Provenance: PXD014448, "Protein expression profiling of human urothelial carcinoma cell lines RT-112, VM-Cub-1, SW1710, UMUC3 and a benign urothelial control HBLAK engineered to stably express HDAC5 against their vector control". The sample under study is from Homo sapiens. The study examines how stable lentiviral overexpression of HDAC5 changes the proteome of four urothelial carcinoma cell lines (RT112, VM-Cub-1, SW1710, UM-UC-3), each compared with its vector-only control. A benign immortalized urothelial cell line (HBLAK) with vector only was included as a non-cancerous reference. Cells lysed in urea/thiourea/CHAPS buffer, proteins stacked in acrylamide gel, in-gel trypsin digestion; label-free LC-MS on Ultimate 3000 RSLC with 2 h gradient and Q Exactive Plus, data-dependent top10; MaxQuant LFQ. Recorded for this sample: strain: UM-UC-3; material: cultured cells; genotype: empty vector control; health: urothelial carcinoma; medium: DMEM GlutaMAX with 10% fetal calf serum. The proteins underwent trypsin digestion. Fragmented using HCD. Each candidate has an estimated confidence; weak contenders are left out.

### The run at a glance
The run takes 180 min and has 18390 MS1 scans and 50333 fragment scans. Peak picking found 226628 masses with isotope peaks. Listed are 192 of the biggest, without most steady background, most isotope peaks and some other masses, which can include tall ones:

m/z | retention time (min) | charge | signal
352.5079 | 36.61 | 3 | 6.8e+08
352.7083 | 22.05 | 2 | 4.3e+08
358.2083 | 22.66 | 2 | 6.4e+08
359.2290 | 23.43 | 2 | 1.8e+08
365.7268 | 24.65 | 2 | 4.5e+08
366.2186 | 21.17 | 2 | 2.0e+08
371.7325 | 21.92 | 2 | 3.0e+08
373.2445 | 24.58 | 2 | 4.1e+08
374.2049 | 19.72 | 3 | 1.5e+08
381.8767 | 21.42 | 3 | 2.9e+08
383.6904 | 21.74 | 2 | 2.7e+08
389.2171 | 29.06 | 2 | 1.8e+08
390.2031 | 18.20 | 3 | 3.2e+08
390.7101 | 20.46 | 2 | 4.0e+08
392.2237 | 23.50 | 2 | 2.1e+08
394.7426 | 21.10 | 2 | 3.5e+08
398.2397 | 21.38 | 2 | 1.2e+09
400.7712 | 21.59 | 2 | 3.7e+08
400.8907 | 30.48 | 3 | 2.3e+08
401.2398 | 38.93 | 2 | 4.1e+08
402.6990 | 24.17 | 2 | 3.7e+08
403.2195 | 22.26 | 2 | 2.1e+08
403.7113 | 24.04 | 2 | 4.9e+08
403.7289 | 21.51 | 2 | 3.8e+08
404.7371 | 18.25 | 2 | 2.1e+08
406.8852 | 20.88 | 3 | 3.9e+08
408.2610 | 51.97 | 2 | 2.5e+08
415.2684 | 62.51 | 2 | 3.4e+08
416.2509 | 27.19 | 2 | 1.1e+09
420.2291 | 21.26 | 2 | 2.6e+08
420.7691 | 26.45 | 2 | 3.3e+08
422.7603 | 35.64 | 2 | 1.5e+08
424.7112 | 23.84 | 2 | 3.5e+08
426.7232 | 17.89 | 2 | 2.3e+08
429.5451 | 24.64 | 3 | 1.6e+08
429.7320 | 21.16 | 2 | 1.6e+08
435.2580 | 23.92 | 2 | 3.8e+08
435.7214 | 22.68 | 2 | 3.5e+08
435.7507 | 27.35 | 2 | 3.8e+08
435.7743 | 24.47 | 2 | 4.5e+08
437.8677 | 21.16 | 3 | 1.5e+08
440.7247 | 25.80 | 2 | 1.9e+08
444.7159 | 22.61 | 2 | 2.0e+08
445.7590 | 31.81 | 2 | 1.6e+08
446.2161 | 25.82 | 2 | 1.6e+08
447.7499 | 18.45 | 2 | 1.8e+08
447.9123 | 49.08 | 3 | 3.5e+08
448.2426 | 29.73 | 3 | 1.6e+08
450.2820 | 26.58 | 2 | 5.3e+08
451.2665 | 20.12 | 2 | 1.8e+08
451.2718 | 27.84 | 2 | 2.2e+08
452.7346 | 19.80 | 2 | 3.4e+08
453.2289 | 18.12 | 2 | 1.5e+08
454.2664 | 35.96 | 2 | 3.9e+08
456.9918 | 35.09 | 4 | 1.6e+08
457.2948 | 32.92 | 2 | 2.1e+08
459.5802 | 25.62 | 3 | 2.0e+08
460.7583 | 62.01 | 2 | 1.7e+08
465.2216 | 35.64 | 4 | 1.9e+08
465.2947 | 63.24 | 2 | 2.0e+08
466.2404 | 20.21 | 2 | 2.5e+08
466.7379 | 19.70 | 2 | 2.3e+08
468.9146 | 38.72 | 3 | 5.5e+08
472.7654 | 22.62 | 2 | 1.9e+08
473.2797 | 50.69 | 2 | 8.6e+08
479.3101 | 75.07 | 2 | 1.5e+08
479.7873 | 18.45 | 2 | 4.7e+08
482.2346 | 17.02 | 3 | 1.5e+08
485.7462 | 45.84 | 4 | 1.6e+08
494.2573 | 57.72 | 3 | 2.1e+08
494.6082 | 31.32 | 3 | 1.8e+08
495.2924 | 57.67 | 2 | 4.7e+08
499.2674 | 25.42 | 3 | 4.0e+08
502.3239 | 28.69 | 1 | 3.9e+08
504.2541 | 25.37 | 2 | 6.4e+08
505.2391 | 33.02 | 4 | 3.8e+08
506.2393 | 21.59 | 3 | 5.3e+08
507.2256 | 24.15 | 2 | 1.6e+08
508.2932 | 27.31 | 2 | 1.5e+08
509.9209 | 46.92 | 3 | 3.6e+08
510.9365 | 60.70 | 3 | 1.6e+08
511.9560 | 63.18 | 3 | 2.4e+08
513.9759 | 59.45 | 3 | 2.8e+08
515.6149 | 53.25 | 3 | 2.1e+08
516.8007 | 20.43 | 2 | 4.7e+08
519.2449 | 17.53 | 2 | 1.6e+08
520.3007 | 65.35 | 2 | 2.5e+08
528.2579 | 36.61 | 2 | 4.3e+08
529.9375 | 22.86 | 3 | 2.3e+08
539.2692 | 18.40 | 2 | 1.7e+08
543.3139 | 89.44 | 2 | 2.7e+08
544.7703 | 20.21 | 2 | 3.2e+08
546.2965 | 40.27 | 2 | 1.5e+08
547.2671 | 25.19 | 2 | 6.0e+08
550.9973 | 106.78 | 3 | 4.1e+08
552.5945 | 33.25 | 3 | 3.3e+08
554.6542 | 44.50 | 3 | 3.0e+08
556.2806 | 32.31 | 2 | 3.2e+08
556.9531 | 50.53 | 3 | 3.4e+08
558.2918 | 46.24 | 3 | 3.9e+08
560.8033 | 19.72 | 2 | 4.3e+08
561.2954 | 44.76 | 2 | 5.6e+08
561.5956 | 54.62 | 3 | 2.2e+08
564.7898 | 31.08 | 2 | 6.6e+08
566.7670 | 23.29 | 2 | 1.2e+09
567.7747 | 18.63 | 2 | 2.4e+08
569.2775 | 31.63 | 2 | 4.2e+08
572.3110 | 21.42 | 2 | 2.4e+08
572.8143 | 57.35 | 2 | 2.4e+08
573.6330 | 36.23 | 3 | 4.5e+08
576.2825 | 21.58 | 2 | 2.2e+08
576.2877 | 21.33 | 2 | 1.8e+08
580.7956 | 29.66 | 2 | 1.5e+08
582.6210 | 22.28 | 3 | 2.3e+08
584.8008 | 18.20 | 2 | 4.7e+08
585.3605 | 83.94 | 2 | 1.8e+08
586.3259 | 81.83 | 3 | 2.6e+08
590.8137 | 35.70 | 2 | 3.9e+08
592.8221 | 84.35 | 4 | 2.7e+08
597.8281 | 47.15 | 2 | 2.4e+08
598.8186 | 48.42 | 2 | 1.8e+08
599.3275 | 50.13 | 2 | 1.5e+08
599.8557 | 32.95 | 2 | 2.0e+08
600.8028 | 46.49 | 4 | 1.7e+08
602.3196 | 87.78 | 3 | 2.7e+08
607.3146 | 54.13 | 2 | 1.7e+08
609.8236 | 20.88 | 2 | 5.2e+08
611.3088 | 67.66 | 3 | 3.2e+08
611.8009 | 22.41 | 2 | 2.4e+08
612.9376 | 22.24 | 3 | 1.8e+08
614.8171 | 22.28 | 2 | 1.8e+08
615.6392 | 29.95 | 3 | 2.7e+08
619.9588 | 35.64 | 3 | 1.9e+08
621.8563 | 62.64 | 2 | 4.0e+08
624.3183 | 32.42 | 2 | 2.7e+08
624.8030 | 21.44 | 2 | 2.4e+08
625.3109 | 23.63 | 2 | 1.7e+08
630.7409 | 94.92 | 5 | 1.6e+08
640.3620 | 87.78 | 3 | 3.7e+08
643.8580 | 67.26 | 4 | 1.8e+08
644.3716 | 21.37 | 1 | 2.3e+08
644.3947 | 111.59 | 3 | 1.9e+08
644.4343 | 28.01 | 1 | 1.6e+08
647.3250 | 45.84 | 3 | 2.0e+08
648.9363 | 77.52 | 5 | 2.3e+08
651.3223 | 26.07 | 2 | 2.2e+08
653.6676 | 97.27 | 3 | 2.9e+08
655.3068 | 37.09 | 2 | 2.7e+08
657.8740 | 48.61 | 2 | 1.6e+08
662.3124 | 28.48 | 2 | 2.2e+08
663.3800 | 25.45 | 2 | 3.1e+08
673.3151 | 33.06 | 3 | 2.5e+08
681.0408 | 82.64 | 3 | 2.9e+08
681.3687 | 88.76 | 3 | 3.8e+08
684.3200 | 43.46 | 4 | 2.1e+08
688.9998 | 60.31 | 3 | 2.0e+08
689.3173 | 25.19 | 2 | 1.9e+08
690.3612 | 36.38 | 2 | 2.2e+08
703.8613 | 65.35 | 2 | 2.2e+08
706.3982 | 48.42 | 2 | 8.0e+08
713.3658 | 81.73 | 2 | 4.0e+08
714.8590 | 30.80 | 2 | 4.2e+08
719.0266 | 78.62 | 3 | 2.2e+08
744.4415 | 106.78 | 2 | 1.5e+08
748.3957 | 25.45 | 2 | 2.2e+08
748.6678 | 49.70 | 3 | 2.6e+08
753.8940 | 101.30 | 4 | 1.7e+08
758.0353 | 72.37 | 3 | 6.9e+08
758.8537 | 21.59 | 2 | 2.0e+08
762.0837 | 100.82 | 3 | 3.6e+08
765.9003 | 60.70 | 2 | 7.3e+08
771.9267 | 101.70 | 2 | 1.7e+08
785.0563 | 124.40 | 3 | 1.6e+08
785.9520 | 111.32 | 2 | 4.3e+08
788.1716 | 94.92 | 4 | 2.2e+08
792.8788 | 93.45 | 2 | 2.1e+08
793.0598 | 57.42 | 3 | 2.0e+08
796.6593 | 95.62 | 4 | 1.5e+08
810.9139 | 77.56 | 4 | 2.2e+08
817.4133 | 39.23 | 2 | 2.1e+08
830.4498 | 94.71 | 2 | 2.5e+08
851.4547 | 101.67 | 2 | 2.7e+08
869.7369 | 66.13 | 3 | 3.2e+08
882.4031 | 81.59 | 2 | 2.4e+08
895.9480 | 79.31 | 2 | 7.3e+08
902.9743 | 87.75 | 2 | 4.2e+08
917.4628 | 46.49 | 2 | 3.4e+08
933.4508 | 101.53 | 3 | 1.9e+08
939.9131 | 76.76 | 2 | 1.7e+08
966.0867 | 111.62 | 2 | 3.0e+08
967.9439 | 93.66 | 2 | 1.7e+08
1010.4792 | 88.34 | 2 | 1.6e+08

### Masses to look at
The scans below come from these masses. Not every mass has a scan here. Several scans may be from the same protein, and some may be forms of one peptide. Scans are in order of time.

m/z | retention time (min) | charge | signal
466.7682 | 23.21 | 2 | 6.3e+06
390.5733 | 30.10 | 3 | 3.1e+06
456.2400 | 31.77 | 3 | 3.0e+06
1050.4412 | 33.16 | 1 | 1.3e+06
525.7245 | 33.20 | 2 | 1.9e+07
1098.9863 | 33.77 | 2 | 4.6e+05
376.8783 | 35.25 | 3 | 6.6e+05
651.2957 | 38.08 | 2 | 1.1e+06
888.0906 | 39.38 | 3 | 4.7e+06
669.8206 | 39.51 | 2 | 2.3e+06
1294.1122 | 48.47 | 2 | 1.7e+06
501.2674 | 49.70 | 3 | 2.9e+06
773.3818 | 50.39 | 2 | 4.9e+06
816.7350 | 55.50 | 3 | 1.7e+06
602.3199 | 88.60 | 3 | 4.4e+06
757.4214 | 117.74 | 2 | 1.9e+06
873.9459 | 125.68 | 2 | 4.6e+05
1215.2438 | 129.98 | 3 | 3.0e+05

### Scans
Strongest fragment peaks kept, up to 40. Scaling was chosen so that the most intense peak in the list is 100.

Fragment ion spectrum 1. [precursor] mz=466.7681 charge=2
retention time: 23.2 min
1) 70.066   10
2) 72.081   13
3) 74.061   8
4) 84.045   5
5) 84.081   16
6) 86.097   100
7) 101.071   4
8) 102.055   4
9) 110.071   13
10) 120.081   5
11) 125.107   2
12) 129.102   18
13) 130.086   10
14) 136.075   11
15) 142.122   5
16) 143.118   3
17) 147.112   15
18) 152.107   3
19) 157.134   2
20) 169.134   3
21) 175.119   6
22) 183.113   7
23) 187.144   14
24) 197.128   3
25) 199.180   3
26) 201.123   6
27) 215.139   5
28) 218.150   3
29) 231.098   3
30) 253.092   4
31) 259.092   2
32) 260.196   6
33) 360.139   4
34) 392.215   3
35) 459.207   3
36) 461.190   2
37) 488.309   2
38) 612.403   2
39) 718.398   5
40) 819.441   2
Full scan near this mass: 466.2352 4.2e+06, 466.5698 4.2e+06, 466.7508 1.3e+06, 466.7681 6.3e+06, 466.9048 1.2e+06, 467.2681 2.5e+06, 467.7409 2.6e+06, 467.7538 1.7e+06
Likeliest peptide: LTTEEVIK 99%
Protein: Protein phosphatase 1G (PPM1G, O15355)
Identified fragments: Imm-V = 72.081, Imm-T = 74.061, Imm-E-18 = 84.045, Imm-K-17 = 84.081, Imm-L/I = 86.097, Imm-E = 102.055, y1-18 = 129.102, y1-17 = 130.086, y1 = 147.112, a2 = 187.144, b2-18 = 197.128, b2 = 215.139, int TE = 231.098, int EE = 259.092, y2 = 260.196, int TEE = 360.139, int TEEV = 459.207, int TTEE = 461.190, y4 = 488.309, y6 = 718.398, y7 = 819.441

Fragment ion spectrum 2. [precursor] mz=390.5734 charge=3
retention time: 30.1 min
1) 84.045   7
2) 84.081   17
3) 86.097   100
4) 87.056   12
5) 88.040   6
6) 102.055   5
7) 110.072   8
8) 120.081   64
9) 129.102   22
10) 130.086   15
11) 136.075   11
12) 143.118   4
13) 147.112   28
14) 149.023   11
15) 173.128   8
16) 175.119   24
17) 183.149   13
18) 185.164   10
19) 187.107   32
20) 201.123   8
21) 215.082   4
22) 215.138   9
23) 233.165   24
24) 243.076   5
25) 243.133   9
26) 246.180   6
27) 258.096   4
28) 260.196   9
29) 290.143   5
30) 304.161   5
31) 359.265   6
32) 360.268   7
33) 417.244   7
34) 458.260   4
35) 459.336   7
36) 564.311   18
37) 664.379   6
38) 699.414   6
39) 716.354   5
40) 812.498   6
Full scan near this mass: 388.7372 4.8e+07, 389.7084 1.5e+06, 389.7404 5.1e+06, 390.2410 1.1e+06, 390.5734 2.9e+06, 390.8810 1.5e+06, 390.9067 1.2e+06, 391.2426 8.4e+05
Likeliest peptide: FIPLARPEVK 80%
Identified fragments: Imm-E-18 = 84.045, Imm-K-17 = 84.081, Imm-L/I = 86.097, Imm-E = 102.055, Imm-F = 120.081, y1-18 = 129.102, y1-17 = 130.086, y1 = 147.112, a2 = 233.165, y2 = 246.180, int PLARPE = 664.379, y6 = 699.414, y7 = 812.498

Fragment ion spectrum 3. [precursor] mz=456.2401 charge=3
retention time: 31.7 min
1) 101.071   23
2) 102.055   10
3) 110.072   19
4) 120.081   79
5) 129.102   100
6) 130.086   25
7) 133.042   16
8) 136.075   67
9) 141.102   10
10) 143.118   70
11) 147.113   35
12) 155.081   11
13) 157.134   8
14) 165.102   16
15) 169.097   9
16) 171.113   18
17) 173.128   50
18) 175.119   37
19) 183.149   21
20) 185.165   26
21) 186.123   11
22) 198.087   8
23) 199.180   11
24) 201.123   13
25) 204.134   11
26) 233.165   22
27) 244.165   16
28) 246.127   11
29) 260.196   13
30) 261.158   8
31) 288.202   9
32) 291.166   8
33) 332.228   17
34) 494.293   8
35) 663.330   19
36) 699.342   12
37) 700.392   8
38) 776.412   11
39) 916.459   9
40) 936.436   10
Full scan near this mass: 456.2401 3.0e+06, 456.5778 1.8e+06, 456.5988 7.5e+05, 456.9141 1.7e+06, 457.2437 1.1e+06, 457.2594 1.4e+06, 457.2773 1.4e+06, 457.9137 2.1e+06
Likeliest peptide: AVLFC(+57.02)LSEDK(+57.02)K 75%
Protein: Cofilin-1 (CFL1, P23528), if the peptide is right
Identified fragments: Imm-E = 102.055, Imm-F = 120.081, y1-18 = 129.102, y1-17 = 130.086, Imm-C(cam) = 133.042, a2 = 143.118, y1 = 147.113, b2 = 171.113, y2 = 332.228, y5 = 663.330, y6 = 776.412, y7 = 936.436

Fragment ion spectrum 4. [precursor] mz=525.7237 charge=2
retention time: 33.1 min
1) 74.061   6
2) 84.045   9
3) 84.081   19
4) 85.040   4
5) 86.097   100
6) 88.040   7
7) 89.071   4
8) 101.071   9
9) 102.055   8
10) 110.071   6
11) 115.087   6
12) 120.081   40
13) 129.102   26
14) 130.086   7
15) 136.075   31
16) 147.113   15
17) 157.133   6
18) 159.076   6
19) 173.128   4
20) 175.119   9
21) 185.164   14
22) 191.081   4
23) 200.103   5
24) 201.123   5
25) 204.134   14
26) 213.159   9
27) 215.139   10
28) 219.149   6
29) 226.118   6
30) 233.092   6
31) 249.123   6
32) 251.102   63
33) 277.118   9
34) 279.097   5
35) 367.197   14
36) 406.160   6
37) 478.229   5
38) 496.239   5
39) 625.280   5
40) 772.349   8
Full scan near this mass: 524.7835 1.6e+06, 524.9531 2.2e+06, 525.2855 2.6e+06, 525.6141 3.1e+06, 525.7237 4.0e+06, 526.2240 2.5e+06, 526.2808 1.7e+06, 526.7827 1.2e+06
Likeliest peptide: DYFEEYGK 99%
Protein: Heterogeneous nuclear ribonucleoproteins A2/B1 (HNRNPA2B1, P22626)
Identified fragments: Imm-E-18 = 84.045, Imm-K-17 = 84.081, a1 = 88.040, Imm-E = 102.055, Imm-F = 120.081, y1-18 = 129.102, y1-17 = 130.086, Imm-Y = 136.075, y1 = 147.113, y2 = 204.134, int FE-28 = 249.123, a2 = 251.102, int FE = 277.118, b2 = 279.097, y3 = 367.197, int FEE = 406.160, y4-18 = 478.229, y4 = 496.239, y5 = 625.280, y6 = 772.349

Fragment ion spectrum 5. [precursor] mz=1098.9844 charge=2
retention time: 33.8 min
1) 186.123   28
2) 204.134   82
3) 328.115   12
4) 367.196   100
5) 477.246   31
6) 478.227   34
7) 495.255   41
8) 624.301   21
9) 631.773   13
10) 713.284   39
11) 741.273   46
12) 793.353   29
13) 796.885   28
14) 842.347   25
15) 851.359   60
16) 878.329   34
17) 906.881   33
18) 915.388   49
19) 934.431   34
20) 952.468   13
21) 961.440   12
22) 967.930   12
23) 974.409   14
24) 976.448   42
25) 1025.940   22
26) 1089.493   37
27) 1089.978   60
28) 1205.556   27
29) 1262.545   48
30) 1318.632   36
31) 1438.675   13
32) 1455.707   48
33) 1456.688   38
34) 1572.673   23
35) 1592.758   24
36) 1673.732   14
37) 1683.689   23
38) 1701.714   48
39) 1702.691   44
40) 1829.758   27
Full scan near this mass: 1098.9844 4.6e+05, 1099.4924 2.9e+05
Likeliest peptide: EDTEEHHLRDYFEQYGK picked at isotope +1 90%
Protein: Heterogeneous nuclear ribonucleoprotein A1 (HNRNPA1, P09651) (or a close relative)
Identified fragments: y2-18 = 186.123, y2 = 204.134, b3-18 = 328.115, y3 = 367.196, y4-18 = 477.246, y4-17 = 478.227, y4 = 495.255, y5 = 624.301, b10^2+ = 631.773, b6 = 741.273, y12^2+ = 796.885, b13-18^2+ = 842.347, b13^2+ = 851.359, b7 = 878.329, b14-17^2+ = 906.881, b14^2+ = 915.388, y7 = 934.431, y15-17^2+ = 967.930, y15^2+ = 976.448, p-18^2+ = 1089.493, p-17^2+ = 1089.978, y9 = 1205.556, b10 = 1262.545, y10 = 1318.632, y11-17 = 1438.675, y11 = 1455.707, b12 = 1572.673, y12 = 1592.758, b13-18 = 1683.689, b13 = 1701.714, b14 = 1829.758

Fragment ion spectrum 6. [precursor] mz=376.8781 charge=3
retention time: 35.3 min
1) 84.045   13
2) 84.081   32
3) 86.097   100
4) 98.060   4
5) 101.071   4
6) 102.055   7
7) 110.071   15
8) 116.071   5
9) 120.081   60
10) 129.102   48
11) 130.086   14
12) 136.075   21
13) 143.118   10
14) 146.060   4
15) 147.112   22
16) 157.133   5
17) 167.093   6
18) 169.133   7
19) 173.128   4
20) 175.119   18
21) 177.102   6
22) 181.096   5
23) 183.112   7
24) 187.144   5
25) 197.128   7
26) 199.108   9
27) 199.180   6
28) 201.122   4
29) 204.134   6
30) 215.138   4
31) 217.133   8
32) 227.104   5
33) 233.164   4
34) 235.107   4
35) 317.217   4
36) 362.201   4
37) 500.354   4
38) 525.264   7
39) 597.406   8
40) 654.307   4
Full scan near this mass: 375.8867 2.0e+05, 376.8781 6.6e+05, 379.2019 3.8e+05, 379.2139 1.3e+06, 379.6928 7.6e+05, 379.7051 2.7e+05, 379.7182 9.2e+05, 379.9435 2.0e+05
Likeliest peptide: no reliable match

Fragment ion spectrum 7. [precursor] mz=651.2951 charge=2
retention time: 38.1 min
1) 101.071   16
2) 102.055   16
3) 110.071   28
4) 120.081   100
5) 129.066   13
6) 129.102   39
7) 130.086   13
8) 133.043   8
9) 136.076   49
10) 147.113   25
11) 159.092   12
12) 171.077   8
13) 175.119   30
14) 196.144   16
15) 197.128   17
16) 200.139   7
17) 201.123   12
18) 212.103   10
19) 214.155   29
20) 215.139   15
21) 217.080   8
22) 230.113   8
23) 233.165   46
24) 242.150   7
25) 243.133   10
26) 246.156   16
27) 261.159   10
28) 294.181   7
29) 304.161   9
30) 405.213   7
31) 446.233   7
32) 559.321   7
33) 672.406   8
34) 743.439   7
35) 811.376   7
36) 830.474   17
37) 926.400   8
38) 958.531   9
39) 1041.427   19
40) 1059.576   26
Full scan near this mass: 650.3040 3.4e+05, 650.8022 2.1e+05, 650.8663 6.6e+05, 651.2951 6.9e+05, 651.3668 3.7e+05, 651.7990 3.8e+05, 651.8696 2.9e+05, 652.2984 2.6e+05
Likeliest peptide: LFDDC(+57.02)TQQFK 99%
Protein: Serine/threonine-protein phosphatase 2A 56 kDa regulatory subunit gamma isoform (PPP2R5C, Q13362)
Identified fragments: Imm-Q = 101.071, Imm-F = 120.081, y1-18 = 129.102, y1-17 = 130.086, Imm-C(cam) = 133.043, y1 = 147.113, a2 = 233.165, b2 = 261.159, y2 = 294.181, y3-17 = 405.213, y6 = 811.376, y7 = 926.400, y8 = 1041.427
Probably co-isolated: QITQSALLAEAR/2 at m/z 650.87, with y1 = 175.119, b2 = 242.150, y2 = 246.156, y4 = 446.233, y5 = 559.321, y6 = 672.406, y7 = 743.439, y8 = 830.474, y9 = 958.531, y10 = 1059.576

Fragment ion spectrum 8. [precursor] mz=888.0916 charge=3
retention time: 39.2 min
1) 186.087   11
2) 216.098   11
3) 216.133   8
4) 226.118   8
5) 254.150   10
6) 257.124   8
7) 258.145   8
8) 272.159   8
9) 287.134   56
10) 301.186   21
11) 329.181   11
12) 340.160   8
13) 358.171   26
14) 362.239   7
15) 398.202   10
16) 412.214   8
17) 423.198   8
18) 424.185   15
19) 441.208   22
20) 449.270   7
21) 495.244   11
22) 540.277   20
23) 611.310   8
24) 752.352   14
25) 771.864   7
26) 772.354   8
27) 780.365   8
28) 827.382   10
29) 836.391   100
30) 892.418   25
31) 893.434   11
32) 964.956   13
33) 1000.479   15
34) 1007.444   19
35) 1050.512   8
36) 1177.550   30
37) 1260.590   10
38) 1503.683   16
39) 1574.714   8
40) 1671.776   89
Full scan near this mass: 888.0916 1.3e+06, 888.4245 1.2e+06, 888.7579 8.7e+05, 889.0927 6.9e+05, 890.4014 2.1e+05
Likeliest peptide: no reliable match

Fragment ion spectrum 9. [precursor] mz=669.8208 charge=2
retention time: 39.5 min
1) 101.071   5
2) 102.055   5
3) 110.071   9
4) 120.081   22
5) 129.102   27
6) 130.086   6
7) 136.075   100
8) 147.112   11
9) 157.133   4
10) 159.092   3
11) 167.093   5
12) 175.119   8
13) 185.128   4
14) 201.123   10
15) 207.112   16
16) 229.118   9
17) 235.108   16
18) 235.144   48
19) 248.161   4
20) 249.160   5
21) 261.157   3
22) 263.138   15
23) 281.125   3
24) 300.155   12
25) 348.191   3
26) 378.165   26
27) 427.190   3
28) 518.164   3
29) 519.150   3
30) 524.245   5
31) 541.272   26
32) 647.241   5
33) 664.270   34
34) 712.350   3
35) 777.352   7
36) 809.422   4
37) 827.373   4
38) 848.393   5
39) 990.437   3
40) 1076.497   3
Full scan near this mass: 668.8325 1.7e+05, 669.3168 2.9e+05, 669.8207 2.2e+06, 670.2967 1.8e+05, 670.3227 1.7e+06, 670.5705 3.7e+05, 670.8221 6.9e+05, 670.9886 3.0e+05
Likeliest peptide: YALYDATYETK picked at isotope +1 85%
Protein: Cofilin-1 (CFL1, P23528) (or a close relative)
Identified fragments: Imm-E = 102.055, y1-18 = 129.102, y1-17 = 130.086, Imm-Y = 136.075, y1 = 147.112, a2 = 207.112, b2 = 235.108, y2 = 248.161, b3 = 348.191, y6 = 712.350, y7 = 827.373, y8 = 990.437

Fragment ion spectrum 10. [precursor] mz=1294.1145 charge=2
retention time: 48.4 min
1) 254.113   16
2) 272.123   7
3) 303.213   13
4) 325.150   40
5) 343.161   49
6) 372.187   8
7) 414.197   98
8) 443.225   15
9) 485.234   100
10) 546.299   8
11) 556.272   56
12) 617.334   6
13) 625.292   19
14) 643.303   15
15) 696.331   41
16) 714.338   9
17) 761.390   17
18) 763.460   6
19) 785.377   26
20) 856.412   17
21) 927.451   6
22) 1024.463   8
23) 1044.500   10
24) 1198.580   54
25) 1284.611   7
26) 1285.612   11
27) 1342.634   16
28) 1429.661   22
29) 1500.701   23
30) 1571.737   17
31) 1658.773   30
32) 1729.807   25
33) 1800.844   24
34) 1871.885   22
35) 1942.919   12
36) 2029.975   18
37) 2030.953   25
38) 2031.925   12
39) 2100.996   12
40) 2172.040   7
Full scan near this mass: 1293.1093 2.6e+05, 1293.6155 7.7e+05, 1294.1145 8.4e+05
Likeliest peptide: unidentified

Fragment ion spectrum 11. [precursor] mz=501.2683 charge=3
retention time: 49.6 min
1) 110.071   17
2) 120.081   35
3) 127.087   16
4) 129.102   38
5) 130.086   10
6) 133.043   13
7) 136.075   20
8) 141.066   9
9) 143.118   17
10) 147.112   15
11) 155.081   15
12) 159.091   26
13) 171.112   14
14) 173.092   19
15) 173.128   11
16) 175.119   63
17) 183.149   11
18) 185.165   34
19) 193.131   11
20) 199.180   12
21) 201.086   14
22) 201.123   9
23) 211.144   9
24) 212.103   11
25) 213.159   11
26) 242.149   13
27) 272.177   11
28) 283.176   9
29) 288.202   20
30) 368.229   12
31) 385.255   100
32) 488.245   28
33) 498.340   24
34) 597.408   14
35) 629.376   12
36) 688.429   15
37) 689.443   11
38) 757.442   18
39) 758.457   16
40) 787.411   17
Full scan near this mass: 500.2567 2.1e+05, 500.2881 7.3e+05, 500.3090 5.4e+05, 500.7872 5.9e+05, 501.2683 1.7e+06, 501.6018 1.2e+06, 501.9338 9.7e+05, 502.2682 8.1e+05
Likeliest peptide: (+57.02)-LGIGMDTC(+57.02)VIPLR 55%; LGIGM(+57.02)DTC(+57.02)VIPLR 5%
Protein: Selenide, water dikinase 1 (SEPHS1, P49903), if the peptide is right
Identified fragments, taking the likeliest candidate: Imm-C(cam) = 133.043, a1 = 143.118, b1 = 171.112, y1 = 175.119, y3^2+ = 193.131, y2 = 288.202, y3-17 = 368.229, y3 = 385.255, y4 = 498.340, y5 = 597.408, y6 = 757.442

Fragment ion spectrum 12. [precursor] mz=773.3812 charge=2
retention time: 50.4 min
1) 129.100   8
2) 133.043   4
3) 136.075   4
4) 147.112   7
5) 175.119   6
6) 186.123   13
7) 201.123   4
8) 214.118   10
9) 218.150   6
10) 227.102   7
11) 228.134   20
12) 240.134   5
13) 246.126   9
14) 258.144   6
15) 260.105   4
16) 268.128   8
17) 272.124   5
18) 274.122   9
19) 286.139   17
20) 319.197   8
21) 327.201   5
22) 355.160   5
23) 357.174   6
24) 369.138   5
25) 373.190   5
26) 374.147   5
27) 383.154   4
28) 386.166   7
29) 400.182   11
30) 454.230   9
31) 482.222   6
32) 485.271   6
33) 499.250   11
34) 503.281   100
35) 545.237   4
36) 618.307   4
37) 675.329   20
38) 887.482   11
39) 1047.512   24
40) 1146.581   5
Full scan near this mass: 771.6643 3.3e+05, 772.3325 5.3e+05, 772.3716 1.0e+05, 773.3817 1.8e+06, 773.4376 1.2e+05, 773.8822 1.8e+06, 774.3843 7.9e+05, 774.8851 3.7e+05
Likeliest peptide: GDINVC(+57.02)IVGDPSTAK 99%
Protein: DNA replication licensing factor MCM6 (MCM6, Q14566)
Identified fragments: y1-18 = 129.100, Imm-C(cam) = 133.043, y1 = 147.112, int NV-28 = 186.123, y2-17 = 201.123, int NV = 214.118, y2 = 218.150, int IN = 228.134, int C(+57.02)I-28 = 246.126, a3 = 258.144, int VC(+57.02) = 260.105, b3-18 = 268.128, int VGD = 272.124, int C(+57.02)I = 274.122, b3 = 286.139, y3 = 319.197, int INV = 327.201, int PSTA = 357.174, int VC(+57.02)I = 373.190, int NVC(+57.02) = 374.147, b4-17 = 383.154, b4 = 400.182, b5-17 = 482.222, y5-18 = 485.271, b5 = 499.250, y5 = 503.281, y6 = 618.307, y7 = 675.329, y9 = 887.482, y10 = 1047.512, y11 = 1146.581

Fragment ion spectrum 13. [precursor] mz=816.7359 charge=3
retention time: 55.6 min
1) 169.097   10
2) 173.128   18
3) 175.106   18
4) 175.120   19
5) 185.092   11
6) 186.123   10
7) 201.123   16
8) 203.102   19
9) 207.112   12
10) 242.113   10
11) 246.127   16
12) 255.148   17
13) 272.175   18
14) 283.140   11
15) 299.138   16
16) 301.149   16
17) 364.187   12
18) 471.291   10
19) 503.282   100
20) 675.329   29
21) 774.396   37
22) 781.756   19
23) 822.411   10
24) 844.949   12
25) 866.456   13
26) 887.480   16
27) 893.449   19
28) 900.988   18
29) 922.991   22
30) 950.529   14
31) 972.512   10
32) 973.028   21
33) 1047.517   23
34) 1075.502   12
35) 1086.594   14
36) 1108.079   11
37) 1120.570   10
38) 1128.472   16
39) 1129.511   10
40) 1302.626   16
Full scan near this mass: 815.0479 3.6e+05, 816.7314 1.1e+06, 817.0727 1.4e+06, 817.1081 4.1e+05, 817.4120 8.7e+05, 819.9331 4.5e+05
Relative to scan 12, the neutral mass is about 902.44 Da heavier. Shared peaks include that scan's y5, y7, y9 and y10. Moved by the same mass: scan 12's b4 to 1302.626 (b13 here).
Likeliest peptide: TTGEGTSLRGDINVC(+57.02)IVGDPSTAK 90%
Protein: DNA replication licensing factor MCM6 (MCM6, Q14566)
Identified fragments: a2 = 175.106, b2-18 = 185.092, y2-17 = 201.123, b2 = 203.102, b3-18 = 242.113, y5 = 503.282, y7 = 675.329, y8 = 774.396, y9 = 887.480, y10 = 1047.517, b11 = 1075.502, b13 = 1302.626

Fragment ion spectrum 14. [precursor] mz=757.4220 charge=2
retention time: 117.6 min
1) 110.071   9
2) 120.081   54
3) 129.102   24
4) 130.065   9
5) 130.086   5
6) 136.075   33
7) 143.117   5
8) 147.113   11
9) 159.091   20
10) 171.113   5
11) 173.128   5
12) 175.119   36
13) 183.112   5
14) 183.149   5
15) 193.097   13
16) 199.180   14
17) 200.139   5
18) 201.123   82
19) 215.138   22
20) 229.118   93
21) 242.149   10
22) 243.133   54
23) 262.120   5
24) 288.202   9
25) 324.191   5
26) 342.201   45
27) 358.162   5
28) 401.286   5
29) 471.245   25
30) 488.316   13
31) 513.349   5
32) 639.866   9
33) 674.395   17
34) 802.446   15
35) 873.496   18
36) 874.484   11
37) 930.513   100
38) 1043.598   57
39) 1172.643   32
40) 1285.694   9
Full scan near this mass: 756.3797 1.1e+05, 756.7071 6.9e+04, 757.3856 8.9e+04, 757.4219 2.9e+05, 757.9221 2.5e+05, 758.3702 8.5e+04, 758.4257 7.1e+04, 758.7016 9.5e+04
Likeliest peptide: DILEIGAQWSILR 99%
Protein: 26S proteasome non-ATPase regulatory subunit 8 (PSMD8, P48556)
Identified fragments: int IG-28 = 143.117, Imm-W = 159.091, int IG = 171.113, y1 = 175.119, a2 = 201.123, int LE-28 = 215.138, b2 = 229.118, int IGA = 242.149, int LE = 243.133, y2 = 288.202, b3-18 = 324.191, b3 = 342.201, y3 = 401.286, b4 = 471.245, y4 = 488.316, y5 = 674.395, y7 = 873.496, y8 = 930.513, y9 = 1043.598, y10 = 1172.643

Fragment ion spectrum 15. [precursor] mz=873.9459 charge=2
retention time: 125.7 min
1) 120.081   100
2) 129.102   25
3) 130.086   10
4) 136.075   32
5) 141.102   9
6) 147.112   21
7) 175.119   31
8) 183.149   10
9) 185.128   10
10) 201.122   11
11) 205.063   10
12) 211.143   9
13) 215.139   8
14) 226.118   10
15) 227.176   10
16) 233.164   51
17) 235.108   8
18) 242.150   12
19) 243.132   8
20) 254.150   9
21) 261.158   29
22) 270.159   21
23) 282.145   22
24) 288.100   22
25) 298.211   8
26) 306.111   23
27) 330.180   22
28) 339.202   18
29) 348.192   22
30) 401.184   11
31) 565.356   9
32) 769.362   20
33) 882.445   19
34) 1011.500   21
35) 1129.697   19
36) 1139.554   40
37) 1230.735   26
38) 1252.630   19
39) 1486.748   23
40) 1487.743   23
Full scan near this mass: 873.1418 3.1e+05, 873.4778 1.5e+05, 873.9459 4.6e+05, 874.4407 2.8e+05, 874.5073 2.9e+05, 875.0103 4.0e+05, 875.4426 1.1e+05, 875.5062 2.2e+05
Likeliest peptide: FISFLQELSC(+57.02)FVTR 99%
Protein: WASH complex subunit 4 (WASHC4, Q2M389)
Identified fragments: Imm-F = 120.081, y1 = 175.119, int IS = 201.122, int EL-28 = 215.139, a2 = 233.164, int SF = 235.108, int LQ = 242.150, int EL = 243.132, b2 = 261.158, b3-18 = 330.180, b3 = 348.192, y6 = 769.362, y7 = 882.445, y8 = 1011.500, y9 = 1139.554, y10 = 1252.630, y12 = 1486.748, y12 13C = 1487.743

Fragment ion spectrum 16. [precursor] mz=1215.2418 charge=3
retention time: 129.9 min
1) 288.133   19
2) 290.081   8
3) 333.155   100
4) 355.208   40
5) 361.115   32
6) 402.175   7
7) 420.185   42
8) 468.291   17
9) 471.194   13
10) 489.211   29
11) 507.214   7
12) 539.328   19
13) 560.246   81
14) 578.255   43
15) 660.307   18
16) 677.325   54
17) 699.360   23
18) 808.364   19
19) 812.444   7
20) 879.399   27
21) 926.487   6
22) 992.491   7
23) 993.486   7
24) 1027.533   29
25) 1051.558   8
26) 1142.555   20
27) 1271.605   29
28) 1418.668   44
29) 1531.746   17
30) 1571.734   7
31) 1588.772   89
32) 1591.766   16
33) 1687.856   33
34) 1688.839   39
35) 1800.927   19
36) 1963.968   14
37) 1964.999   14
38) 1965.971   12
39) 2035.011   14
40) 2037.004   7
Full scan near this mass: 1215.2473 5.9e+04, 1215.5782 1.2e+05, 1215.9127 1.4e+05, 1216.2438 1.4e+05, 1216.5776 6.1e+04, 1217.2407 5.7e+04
Likeliest peptide: (+57.02)-FQSSAVMALQEAC(+57.02)EAYLVGLFEDTNLC(+57.02)AIHAK 75%
Protein: Histone H3.1 (H3C1, P68431), if the peptide is right
Identified fragments: int C(+57.02)E = 290.081, b2 = 333.155, y3 = 355.208, int EAC(+57.02) = 361.115, b3-18 = 402.175, b3 = 420.185, y4 = 468.291, b4-18 = 489.211, b4 = 507.214, y5 = 539.328, b5-18 = 560.246, b5 = 578.255, b6 = 677.325, y6 = 699.360, b7 = 808.364, y7 = 812.444, b8 = 879.399, y8 = 926.487, b9 = 992.491, b9 13C = 993.486, y9 = 1027.533, y10 = 1142.555, y11 = 1271.605, y12 = 1418.668, y13 = 1531.746, y14-17 = 1571.734, y14 = 1588.772, y15 = 1687.856, y16 = 1800.927, y17 = 1963.968, y18 = 2035.011

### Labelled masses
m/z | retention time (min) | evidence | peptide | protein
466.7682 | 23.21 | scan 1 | LTTEEVIK | PPM1G
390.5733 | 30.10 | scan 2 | FIPLARPEVK (uncertain) | -
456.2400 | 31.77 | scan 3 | AVLFC(+57.02)LSEDK(+57.02)K (uncertain) | CFL1, if the peptide is right
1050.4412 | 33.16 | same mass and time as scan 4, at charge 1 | DYFEEYGK | HNRNPA2B1
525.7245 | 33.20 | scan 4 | DYFEEYGK | HNRNPA2B1
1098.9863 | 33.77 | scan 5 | EDTEEHHLRDYFEQYGK picked at isotope +1 | HNRNPA1 (or a close relative)
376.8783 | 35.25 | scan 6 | unknown | -
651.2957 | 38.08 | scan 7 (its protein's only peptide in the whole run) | LFDDC(+57.02)TQQFK | PPP2R5C (rests on one peptide)
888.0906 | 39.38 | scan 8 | unknown | -
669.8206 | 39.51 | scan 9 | YALYDATYETK picked at isotope +1 | CFL1 (or a close relative)
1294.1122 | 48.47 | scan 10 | unknown | -
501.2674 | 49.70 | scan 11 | (+57.02)-LGIGMDTC(+57.02)VIPLR (uncertain) | SEPHS1, if the peptide is right
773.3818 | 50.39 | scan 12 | GDINVC(+57.02)IVGDPSTAK | MCM6
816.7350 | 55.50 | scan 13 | TTGEGTSLRGDINVC(+57.02)IVGDPSTAK | MCM6
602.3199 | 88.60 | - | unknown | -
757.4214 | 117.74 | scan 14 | DILEIGAQWSILR | PSMD8
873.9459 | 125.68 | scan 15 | FISFLQELSC(+57.02)FVTR | WASHC4
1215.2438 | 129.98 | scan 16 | (+57.02)-FQSSAVMALQEAC(+57.02)EAYLVGLFEDTNLC(+57.02)AIHAK (uncertain) | H3C1, if the peptide is right

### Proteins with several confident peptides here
- Scans 12 and 13: 2 peptides of DNA replication licensing factor MCM6 (MCM6, Q14566). These scans cover residues 379-402 of its 821 residues.